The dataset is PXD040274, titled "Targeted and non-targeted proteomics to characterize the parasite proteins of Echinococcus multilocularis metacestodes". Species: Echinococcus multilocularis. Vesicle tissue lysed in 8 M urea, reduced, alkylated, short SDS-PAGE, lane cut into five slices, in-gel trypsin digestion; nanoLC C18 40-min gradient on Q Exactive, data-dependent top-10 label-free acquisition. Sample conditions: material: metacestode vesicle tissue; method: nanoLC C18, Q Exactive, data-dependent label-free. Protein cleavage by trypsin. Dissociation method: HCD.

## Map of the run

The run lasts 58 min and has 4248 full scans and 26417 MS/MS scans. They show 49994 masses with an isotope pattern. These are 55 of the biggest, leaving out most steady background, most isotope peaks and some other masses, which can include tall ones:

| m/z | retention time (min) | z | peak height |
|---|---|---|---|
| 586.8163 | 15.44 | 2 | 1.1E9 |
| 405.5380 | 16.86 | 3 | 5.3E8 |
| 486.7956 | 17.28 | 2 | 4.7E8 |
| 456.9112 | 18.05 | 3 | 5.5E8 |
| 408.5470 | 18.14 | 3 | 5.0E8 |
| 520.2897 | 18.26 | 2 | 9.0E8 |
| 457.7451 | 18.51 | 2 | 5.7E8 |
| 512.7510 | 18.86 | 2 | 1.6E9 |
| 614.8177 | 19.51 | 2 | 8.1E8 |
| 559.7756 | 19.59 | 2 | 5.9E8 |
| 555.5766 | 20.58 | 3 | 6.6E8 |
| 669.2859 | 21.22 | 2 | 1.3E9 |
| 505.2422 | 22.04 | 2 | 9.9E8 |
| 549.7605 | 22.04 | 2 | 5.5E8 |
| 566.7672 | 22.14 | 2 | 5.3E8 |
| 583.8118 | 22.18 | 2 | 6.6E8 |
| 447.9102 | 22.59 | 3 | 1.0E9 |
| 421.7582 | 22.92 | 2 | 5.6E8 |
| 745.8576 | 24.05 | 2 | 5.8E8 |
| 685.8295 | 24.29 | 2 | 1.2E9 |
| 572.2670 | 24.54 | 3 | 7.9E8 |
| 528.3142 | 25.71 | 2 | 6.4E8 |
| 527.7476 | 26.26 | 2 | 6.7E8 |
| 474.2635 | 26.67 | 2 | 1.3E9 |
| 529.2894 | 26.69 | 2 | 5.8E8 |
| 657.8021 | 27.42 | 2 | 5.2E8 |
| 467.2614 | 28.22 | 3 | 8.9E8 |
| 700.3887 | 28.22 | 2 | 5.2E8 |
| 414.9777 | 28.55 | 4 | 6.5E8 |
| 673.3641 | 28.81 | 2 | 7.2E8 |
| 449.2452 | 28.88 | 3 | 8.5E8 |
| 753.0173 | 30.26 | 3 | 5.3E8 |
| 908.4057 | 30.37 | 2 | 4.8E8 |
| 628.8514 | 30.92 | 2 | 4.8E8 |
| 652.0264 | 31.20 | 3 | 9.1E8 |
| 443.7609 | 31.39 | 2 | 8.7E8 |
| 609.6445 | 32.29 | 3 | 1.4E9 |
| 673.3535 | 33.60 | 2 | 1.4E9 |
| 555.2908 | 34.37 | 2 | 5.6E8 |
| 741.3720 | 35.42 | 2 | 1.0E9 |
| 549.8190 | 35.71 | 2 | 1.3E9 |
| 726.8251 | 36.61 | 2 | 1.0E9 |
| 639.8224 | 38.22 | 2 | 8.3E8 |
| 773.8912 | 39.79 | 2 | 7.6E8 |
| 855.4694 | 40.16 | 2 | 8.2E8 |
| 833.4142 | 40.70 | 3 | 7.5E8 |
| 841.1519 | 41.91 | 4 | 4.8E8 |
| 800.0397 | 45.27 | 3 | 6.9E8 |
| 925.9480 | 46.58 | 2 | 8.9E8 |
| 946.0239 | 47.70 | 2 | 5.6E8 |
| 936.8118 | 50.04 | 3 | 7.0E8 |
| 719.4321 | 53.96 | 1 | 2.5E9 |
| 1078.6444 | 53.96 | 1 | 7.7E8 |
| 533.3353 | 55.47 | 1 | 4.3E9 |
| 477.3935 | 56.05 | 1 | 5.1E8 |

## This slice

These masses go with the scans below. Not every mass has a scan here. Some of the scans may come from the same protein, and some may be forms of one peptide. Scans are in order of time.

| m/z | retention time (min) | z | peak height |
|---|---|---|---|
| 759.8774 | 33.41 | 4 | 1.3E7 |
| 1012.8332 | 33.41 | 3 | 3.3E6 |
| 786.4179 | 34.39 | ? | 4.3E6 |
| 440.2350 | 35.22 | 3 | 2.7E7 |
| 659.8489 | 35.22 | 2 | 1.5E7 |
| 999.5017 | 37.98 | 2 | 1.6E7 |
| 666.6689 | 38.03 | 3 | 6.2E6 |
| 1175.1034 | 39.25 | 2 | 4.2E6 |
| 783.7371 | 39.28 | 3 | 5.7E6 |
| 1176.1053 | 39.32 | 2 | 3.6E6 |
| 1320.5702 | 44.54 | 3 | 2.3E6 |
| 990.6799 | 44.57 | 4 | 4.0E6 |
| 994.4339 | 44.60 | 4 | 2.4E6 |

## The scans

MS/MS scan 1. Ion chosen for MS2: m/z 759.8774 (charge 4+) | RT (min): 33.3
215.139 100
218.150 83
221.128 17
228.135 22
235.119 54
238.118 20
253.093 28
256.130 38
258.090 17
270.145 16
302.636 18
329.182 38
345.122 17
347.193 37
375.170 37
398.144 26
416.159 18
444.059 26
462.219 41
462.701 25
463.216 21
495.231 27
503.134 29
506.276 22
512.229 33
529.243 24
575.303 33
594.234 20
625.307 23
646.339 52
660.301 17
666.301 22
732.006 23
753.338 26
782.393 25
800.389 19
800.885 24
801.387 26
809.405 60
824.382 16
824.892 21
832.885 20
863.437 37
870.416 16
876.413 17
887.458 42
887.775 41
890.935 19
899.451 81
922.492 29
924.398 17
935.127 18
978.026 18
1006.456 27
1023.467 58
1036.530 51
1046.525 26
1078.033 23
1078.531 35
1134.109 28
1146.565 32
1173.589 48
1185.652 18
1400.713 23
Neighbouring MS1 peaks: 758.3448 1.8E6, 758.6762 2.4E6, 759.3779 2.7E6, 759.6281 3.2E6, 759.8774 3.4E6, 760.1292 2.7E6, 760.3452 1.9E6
Fragment ions: 215.14 [b2], 218.15 [y2], 899.45 [y15 2+], 809.41 [y7], 235.12 [int(PH)], 646.34 [y6], 1036.53 [y9], 1173.59 [y10], 462.22 [y4], 329.18 [y3-H2O], 256.13 [int(PSA)], 375.17 [b3], 347.19 [y3], 1078.53 [y19 2+ isotope], 512.23 [int(PHYN)], 575.30 [y5], 1146.57 [y20 2+], 922.49 [y8], 782.39 [y13 2+], 625.31 [int(PHYNL)], 1078.03 [y19 2+], 1400.71 [y12], 228.14 [int(NL)], 463.22 [int(YALD)], 238.12 [int(PSA-H2O)], 890.94 [y15-NH3 2+], 416.16 [int(C[+57.0215]PSA)], 345.12 [int(C[+57.0215]PS)], 258.09 [int(C[+57.0215]P)]
Proposed peptides:
- TIC[+57.0215]PSALHSNGVPHYNLHNLYALDEAK as its M+2 isotope (0.95)
Source protein: Lysosomal alpha glucosidase (EmuJ_000141000, A0A077RD32)

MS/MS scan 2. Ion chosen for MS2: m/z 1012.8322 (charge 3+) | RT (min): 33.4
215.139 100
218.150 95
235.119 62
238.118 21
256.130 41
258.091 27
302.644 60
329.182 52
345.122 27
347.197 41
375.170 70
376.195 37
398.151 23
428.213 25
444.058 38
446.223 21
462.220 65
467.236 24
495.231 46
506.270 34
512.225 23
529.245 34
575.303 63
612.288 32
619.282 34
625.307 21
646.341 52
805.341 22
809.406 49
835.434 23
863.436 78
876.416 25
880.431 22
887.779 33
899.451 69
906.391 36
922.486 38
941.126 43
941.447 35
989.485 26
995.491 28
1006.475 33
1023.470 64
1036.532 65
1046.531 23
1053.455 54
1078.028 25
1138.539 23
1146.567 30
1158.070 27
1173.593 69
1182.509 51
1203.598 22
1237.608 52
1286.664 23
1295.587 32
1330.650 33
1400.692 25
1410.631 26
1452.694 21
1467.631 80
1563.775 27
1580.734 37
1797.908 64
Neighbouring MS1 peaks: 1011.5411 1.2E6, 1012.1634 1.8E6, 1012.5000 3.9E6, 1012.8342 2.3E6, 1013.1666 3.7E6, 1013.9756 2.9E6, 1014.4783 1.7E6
Fragment ions: 215.14 [b2], 218.15 [y2], 375.17 [b3], 899.45 [y15 2+], 1173.59 [y10], 462.22 [y4], 1036.53 [y9], 1797.91 [y15], 575.30 [y5], 235.12 [int(PH)], 646.34 [y6], 1237.61 [b12], 329.18 [y3-H2O], 809.41 [y7], 347.20 [y3], 256.13 [int(PSA)], 922.49 [y8], 506.27 [int(PSALH)], 1330.65 [y24 2+], 1006.48 [parent-NH3 3+], 612.29 [b6-H2O], 1146.57 [y20 2+], 258.09 [int(C[+57.0215]P)], 345.12 [int(C[+57.0215]PS)], 1563.78 [y13], 1078.03 [y19 2+], 1400.69 [y12], 1138.54 [b11], 1286.66 [y11], 512.23 [int(PHYN)], 880.43 [b8], 625.31 [int(PHYNL)], 238.12 [int(PSA-H2O)]
Proposed peptides:
- TIC[+57.0215]PSALHSNGVPHYNLHNLYALDEAK as its M+2 isotope (0.99)
Source protein: Lysosomal alpha glucosidase (EmuJ_000141000, A0A077RD32)

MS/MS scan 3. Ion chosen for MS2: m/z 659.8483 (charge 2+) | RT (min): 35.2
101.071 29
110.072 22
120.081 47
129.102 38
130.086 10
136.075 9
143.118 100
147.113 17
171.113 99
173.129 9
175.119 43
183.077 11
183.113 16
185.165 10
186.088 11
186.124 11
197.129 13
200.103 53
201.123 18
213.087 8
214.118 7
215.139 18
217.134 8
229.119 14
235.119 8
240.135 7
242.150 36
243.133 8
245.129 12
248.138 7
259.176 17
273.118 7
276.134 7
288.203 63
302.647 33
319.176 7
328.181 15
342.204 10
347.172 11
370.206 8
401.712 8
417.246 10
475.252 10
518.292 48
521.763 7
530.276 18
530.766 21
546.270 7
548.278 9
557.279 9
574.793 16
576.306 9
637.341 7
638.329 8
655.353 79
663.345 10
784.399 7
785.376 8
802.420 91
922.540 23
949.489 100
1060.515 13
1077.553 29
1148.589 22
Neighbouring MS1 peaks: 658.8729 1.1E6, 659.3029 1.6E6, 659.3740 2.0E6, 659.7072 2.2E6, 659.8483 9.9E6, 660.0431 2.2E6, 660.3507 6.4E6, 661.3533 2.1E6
Fragment ions: 143.12 [a2], 949.49 [y7], 171.11 [b2], 802.42 [y6], 655.35 [y5], 288.20 [y2], 200.10 [int(AQ)], 518.29 [y4], 120.08 [immonium F], 175.12 [y1], 242.15 [b3], 101.07 [immonium Q], 1077.55 [y8], 110.07 [immonium H], 1148.59 [y9], 530.77 [y8-NH3 2+], 530.28 [y8-H2O 2+], 215.14 [int(EL-CO)], 574.79 [y9 2+], 328.18 [y5 2+], 1060.52 [y8-NH3], 347.17 [int(AQF)], 475.25 [y7 2+], 417.25 [y3], 370.21 [b4], 243.13 [int(EL)], 638.33 [y5-NH3], 401.71 [y6 2+], 637.34 [y5-H2O], 319.18 [y5-H2O 2+], 248.14 [int(QF-CO)], 276.13 [int(QF)]
Proposed peptides:
- GLAQFFHTELR (0.99)
Source protein: Lysosomal alpha glucosidase (EmuJ_000141000, A0A077RD32)

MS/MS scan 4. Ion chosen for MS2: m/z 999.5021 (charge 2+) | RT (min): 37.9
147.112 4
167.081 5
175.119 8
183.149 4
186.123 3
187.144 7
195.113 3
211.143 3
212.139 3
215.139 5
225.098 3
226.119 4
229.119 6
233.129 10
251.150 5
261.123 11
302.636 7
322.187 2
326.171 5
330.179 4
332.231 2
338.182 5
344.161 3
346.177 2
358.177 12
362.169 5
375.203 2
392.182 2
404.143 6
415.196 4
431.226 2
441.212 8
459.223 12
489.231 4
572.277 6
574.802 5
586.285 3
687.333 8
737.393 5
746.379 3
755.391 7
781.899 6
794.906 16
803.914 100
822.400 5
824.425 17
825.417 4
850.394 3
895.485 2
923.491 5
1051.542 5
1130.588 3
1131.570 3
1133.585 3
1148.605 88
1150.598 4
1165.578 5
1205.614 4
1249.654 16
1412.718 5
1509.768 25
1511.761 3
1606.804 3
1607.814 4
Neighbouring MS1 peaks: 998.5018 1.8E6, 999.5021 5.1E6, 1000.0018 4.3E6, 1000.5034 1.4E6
Fragment ions: 803.91 [y15 2+], 1148.61 [y11], 1509.77 [y14], 824.43 [y8], 1249.65 [y12], 794.91 [y15-H2O 2+], 459.22 [int(PPYT)], 358.18 [int(YPP)], 261.12 [int(YP)], 233.13 [int(YP-CO)], 175.12 [y1], 755.39 [y14 2+], 187.14 [int(TL-CO)], 229.12 [b2], 737.39 [y7], 362.17 [int(PYT)], 1412.72 [y13], 215.14 [int(TL)], 822.40 [a7], 1051.54 [y10], 923.49 [y9], 574.80 [y11 2+], 226.12 [int(PQ)], 489.23 [b4], 850.39 [b7], 1130.59 [y11-H2O], 1131.57 [y11-NH3], 746.38 [y14-H2O 2+], 344.16 [int(PYT-H2O)], 195.11 [int(PP)], 586.29 [b5], 322.19 [y2], 392.18 [b3]
Proposed peptides:
- LDYPPYTPQVSGGTLSFR (0.99)
Source protein: Lysosomal alpha glucosidase (EmuJ_000141000, A0A077RD32)

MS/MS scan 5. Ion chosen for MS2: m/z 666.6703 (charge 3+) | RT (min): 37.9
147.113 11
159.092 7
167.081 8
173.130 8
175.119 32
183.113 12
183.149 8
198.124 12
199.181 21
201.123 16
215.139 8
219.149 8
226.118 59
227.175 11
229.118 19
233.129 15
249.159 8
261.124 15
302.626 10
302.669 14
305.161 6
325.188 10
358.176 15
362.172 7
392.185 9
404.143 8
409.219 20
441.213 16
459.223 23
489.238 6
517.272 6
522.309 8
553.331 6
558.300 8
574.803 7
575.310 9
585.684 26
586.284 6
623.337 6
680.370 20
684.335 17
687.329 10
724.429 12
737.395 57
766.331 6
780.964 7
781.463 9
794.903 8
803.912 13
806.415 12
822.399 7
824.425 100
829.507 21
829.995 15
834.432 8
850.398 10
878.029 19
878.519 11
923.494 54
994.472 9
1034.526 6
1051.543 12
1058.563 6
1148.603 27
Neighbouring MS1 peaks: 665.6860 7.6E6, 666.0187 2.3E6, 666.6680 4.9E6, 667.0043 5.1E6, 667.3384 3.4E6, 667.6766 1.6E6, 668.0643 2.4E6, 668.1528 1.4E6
The same neutral mass as scan 4, in a different charge state and at about the same time. The peaks in common include that scan's y1, y7, y8, y9, y10, y11, y11 2+ and y15 2+.
Fragment ions: 824.43 [y8], 226.12 [int(PQ)], 737.40 [y7], 923.49 [y9], 175.12 [y1], 1148.60 [y11], 459.22 [int(PPYT)], 409.22 [y3], 680.37 [y6], 229.12 [b2], 684.34 [int(PPYTPQ)], 201.12 [a2], 358.18 [int(YPP)], 261.12 [int(YP)], 233.13 [int(YP-CO)], 803.91 [y15 2+], 806.42 [y8-H2O], 198.12 [int(PQ-CO)], 1051.54 [y10], 325.19 [int(PQV)], 850.40 [b7], 392.19 [b3], 522.31 [y4], 794.90 [y15-H2O 2+], 215.14 [int(TL)], 822.40 [a7], 362.17 [int(PYT)], 574.80 [y11 2+], 489.24 [b4], 305.16 [y2-NH3], 517.27 [y10-H2O 2+], 586.28 [b5], 1034.53 [y10-NH3]
Proposed peptides:
- LDYPPYTPQVSGGTLSFR (0.99)
Source protein: Lysosomal alpha glucosidase (EmuJ_000141000, A0A077RD32)

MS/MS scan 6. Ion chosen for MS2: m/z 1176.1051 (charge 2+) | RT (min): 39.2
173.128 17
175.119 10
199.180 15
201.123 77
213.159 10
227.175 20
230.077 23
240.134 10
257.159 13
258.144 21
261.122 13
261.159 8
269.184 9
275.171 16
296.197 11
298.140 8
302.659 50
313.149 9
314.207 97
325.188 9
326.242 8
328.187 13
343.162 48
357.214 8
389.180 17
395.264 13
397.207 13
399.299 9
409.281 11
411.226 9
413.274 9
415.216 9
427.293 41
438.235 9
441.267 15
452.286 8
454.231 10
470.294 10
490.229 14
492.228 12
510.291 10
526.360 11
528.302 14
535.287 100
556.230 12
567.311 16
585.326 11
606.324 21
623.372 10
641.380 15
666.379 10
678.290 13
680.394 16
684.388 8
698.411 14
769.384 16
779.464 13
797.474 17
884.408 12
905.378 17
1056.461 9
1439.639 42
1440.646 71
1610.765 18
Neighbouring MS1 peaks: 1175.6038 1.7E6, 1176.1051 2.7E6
Fragment ions: 535.29 [y4], 314.21 [b3], 201.12 [b2], 1440.65 [y13 isotope], 1439.64 [y13], 427.29 [b4], 606.32 [y5], 258.14 [y2-NH3], 227.18 [int(II)], 797.47 [b8], 173.13 [a2], 389.18 [int(PYQ)], 769.38 [y6], 275.17 [y2], 199.18 [int(II-CO)], 641.38 [b6], 441.27 [int(IIVD)], 261.12 [int(PY)], 328.19 [int(IVD)], 779.46 [b8-H2O], 257.16 [y2-H2O], 884.41 [y7], 296.20 [b3-H2O], 409.28 [b4-H2O], 526.36 [b5], 623.37 [b6-H2O], 213.16 [int(VI)], 313.15 [int(PSQ)], 399.30 [a4], 1056.46 [y9], 438.24 [y3], 326.24 [int(VII)]
Proposed peptides:
- TVIIVDVGIPSQAGDDYAPYQK as its M+2 isotope (0.95)
Source protein: Lysosomal alpha glucosidase (EmuJ_000141000, A0A077RD32)

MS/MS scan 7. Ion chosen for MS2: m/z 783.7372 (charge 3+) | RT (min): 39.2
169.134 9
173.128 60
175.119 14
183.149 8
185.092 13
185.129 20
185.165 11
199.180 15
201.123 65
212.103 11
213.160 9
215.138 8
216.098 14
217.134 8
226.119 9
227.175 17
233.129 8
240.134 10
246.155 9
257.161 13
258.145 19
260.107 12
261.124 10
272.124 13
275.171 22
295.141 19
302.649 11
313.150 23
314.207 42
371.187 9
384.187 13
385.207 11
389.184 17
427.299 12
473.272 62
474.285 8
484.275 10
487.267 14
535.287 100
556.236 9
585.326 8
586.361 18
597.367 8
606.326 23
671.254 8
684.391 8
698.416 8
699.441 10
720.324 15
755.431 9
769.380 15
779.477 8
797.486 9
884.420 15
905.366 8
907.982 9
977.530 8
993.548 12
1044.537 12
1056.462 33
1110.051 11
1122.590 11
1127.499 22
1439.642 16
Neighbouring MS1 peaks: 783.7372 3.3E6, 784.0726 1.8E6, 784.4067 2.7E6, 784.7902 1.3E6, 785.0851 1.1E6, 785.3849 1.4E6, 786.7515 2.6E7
Fragment ions: 535.29 [y4], 201.12 [b2], 173.13 [a2], 314.21 [b3], 1056.46 [y9], 313.15 [int(PSQ)], 606.33 [y5], 275.17 [y2], 1127.50 [y10], 258.15 [y2-NH3], 295.14 [int(PSQ-H2O)], 227.18 [int(II)], 389.18 [int(PYQ)], 1439.64 [y13], 720.32 [y13 2+], 769.38 [y6], 199.18 [int(II-CO)], 884.42 [y7], 216.10 [int(SQ)], 185.09 [int(PS)], 257.16 [y2-H2O], 272.12 [int(DVG)], 384.19 [int(PSQA)], 385.21 [int(DVGI)], 185.17 [int(VI-CO)], 261.12 [int(PY)], 556.24 [int(PSQAGD)], 213.16 [int(VI)], 233.13 [int(PY-CO)]
Proposed peptides:
- TVIIVDVGIPSQAGDDYAPYQK (0.99)
Source protein: Lysosomal alpha glucosidase (EmuJ_000141000, A0A077RD32)

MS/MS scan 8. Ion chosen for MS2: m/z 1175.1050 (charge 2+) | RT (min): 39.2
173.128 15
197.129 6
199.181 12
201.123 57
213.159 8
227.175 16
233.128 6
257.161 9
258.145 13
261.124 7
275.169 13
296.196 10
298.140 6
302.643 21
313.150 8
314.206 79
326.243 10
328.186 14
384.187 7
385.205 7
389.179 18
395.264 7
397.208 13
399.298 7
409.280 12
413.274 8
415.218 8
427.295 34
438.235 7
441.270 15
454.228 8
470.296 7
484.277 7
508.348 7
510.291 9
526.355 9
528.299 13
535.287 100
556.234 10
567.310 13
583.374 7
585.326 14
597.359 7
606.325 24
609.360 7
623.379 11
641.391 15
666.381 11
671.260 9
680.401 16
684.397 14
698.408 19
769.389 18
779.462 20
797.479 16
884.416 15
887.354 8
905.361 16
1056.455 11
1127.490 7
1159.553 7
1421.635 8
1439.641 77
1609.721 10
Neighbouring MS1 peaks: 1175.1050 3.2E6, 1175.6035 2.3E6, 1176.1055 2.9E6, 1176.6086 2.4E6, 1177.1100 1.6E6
The same neutral mass as scan 7, at another charge and at about the same time. Recurring here: that scan's y2, y4, y5, y6, y7, y9, y10 and y13.
Fragment ions: 535.29 [y4], 314.21 [b3], 1439.64 [y13], 201.12 [b2], 427.30 [b4], 606.33 [y5], 779.46 [b8-H2O], 769.39 [y6], 389.18 [int(PYQ)], 227.18 [int(II)], 797.48 [b8], 884.42 [y7], 441.27 [int(IIVD)], 173.13 [a2], 641.39 [b6], 328.19 [int(IVD)], 275.17 [y2], 258.15 [y2-NH3], 199.18 [int(II-CO)], 409.28 [b4-H2O], 623.38 [b6-H2O], 1056.46 [y9], 1609.72 [y15], 556.23 [int(PSQAGD)], 296.20 [b3-H2O], 326.24 [int(VII)], 526.36 [b5], 257.16 [y2-H2O], 313.15 [int(PSQ)], 213.16 [int(VI)], 1421.64 [y13-H2O], 1127.49 [y10], 385.21 [int(DVGI)], 438.24 [y3], 384.19 [int(PSQA)], 399.30 [a4], 261.12 [int(PY)], 508.35 [b5-H2O], 233.13 [int(PY-CO)]
Proposed peptides:
- TVIIVDVGIPSQAGDDYAPYQK (0.99)
Source protein: Lysosomal alpha glucosidase (EmuJ_000141000, A0A077RD32)

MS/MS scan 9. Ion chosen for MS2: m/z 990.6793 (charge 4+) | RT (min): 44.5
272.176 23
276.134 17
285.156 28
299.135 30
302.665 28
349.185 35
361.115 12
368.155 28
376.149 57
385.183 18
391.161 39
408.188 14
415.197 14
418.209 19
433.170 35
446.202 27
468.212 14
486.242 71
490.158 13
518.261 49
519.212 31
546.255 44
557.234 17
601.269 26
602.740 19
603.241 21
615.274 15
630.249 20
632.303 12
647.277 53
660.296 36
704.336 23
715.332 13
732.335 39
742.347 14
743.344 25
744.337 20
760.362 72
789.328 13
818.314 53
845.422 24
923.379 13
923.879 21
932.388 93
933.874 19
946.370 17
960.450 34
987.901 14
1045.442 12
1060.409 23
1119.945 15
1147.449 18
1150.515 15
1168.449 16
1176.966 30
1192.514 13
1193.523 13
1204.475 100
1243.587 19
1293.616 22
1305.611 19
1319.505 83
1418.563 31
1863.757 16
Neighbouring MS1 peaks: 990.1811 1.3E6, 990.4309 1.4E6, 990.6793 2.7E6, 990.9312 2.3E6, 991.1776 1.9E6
Fragment ions: 1204.48 [y11], 932.39 [y17 2+], 1319.51 [y12], 760.36 [b6], 486.24 [y4], 376.15 [int(PYD)], 647.28 [b5], 818.31 [y7], 546.26 [int(PYDGL)], 391.16 [b3], 732.34 [int(PYDGLW)], 660.30 [int(PSNFVD)], 433.17 [int(PYDG)], 349.19 [y3], 519.21 [b4], 1418.56 [y13], 299.14 [int(PSN)], 1176.97 [y21 2+], 446.20 [int(PSNF)], 601.27 [y5], 743.34 [b6-NH3], 1060.41 [y9], 923.88 [y17-NH3 2+], 603.24 [y11 2+ isotope], 630.25 [b5-NH3], 1305.61 [b11], 602.74 [y11 2+], 385.18 [int(QQQ)], 1147.45 [y10], 946.37 [y8], 276.13 [int(FQ)], 1168.45 [y21-NH3 2+], 1863.76 [y17], 415.20 [int(WID)], 987.90 [y18-H2O 2+], 742.35 [b6-H2O], 923.38 [y17-H2O 2+], 490.16 [int(DMNE)], 1193.52 [b10 isotope], 1192.51 [b10], 361.12 [int(DMN)]
Proposed peptides:
- DFQQQLPYDGLWIDMNEPSNFVDGSNQGC[+57.0215]DHSSR as its M+3 isotope (0.95)
Source protein: Lysosomal alpha glucosidase (EmuJ_000141000, A0A077RD32)

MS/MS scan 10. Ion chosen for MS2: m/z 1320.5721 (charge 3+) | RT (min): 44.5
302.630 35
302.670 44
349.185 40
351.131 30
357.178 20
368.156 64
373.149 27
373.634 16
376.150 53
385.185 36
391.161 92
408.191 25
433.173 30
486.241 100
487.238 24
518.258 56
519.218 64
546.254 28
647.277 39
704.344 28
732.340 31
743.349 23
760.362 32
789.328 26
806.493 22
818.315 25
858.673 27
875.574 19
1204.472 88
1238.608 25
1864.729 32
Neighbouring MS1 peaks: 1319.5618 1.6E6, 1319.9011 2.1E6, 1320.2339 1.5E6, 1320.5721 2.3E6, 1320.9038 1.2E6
Fragment ions: 486.24 [y4], 391.16 [b3], 1204.47 [y11], 519.22 [b4], 376.15 [int(PYD)], 349.19 [y3], 647.28 [b5], 385.19 [int(QQQ)], 760.36 [b6], 433.17 [int(PYDG)], 546.25 [int(PYDGL)], 373.15 [b3-H2O], 818.32 [y7]
Proposed peptides:
- DFQQQLPYDGLWIDMNEPSNFVDGSNQGC[+57.0215]DHSSR as its M+3 isotope (0.55)
Source protein: Lysosomal alpha glucosidase (EmuJ_000141000, A0A077RD32), if the peptide is right

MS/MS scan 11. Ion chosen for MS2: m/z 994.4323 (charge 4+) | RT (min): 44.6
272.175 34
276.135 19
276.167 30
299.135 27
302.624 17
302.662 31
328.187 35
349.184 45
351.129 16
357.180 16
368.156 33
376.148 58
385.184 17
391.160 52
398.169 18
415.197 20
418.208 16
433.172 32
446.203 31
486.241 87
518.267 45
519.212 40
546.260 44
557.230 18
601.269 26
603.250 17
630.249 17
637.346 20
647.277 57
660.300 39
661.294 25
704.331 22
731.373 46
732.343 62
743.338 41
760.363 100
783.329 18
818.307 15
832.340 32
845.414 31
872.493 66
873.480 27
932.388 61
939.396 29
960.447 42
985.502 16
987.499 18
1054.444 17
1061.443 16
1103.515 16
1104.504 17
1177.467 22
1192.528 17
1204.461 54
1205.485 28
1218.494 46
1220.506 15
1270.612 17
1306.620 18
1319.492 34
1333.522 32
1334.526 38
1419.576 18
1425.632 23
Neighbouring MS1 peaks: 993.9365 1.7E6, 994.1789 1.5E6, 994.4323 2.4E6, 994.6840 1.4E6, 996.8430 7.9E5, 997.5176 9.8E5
Fragment ions: 760.36 [b6], 486.24 [y4], 932.39 [y17 2+], 376.15 [int(PYD)], 647.28 [b5], 1204.46 [y11], 391.16 [b3], 349.18 [y3], 743.34 [b6-NH3], 519.21 [b4], 660.30 [int(PSNFVD)], 1334.53 [y23 2+], 1319.49 [y12], 433.17 [int(PYDG)], 446.20 [int(PSNF)], 299.14 [int(PSN)], 601.27 [y5], 415.20 [int(WID)], 783.33 [y14 2+], 1419.58 [y25 2+], 630.25 [b5-NH3], 385.18 [int(QQQ)], 1192.53 [b10], 818.31 [y7]
Proposed peptides:
- DFQQQLPYDGLWIDM[+15.9949]NEPSNFVDGSNQGC[+57.0215]DHSSR as its M+2 isotope (0.90)
Source protein: Lysosomal alpha glucosidase (EmuJ_000141000, A0A077RD32)

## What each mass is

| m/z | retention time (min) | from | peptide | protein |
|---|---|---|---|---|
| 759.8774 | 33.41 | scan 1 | TIC[+57.0215]PSALHSNGVPHYNLHNLYALDEAK as its M+2 isotope | Lysosomal alpha glucosidase (A0A077RD32) |
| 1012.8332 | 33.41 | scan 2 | TIC[+57.0215]PSALHSNGVPHYNLHNLYALDEAK as its M+2 isotope | Lysosomal alpha glucosidase (A0A077RD32) |
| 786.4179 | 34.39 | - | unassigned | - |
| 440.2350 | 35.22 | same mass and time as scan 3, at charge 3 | GLAQFFHTELR | Lysosomal alpha glucosidase (A0A077RD32) |
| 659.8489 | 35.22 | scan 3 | GLAQFFHTELR | Lysosomal alpha glucosidase (A0A077RD32) |
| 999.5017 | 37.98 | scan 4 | LDYPPYTPQVSGGTLSFR | Lysosomal alpha glucosidase (A0A077RD32) |
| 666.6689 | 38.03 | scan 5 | LDYPPYTPQVSGGTLSFR | Lysosomal alpha glucosidase (A0A077RD32) |
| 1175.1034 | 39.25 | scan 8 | TVIIVDVGIPSQAGDDYAPYQK | Lysosomal alpha glucosidase (A0A077RD32) |
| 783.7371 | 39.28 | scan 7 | TVIIVDVGIPSQAGDDYAPYQK | Lysosomal alpha glucosidase (A0A077RD32) |
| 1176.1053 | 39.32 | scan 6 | TVIIVDVGIPSQAGDDYAPYQK as its M+2 isotope | Lysosomal alpha glucosidase (A0A077RD32) |
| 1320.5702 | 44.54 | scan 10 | DFQQQLPYDGLWIDMNEPSNFVDGSNQGC[+57.0215]DHSSR as its M+3 isotope (uncertain) | Lysosomal alpha glucosidase (A0A077RD32), if the peptide is right |
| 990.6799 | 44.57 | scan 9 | DFQQQLPYDGLWIDMNEPSNFVDGSNQGC[+57.0215]DHSSR as its M+3 isotope | Lysosomal alpha glucosidase (A0A077RD32) |
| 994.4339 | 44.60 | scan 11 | DFQQQLPYDGLWIDM[+15.9949]NEPSNFVDGSNQGC[+57.0215]DHSSR as its M+2 isotope | Lysosomal alpha glucosidase (A0A077RD32) |

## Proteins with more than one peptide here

- Scans 1, 2, 3, 4, 5, 6, 7, 8, 9 and 11: 5 peptides of Lysosomal alpha glucosidase (EmuJ_000141000, A0A077RD32). These scans cover residues 383-393, 400-421 and 467-545 of its 903 residues. Scan 10 may belong here too.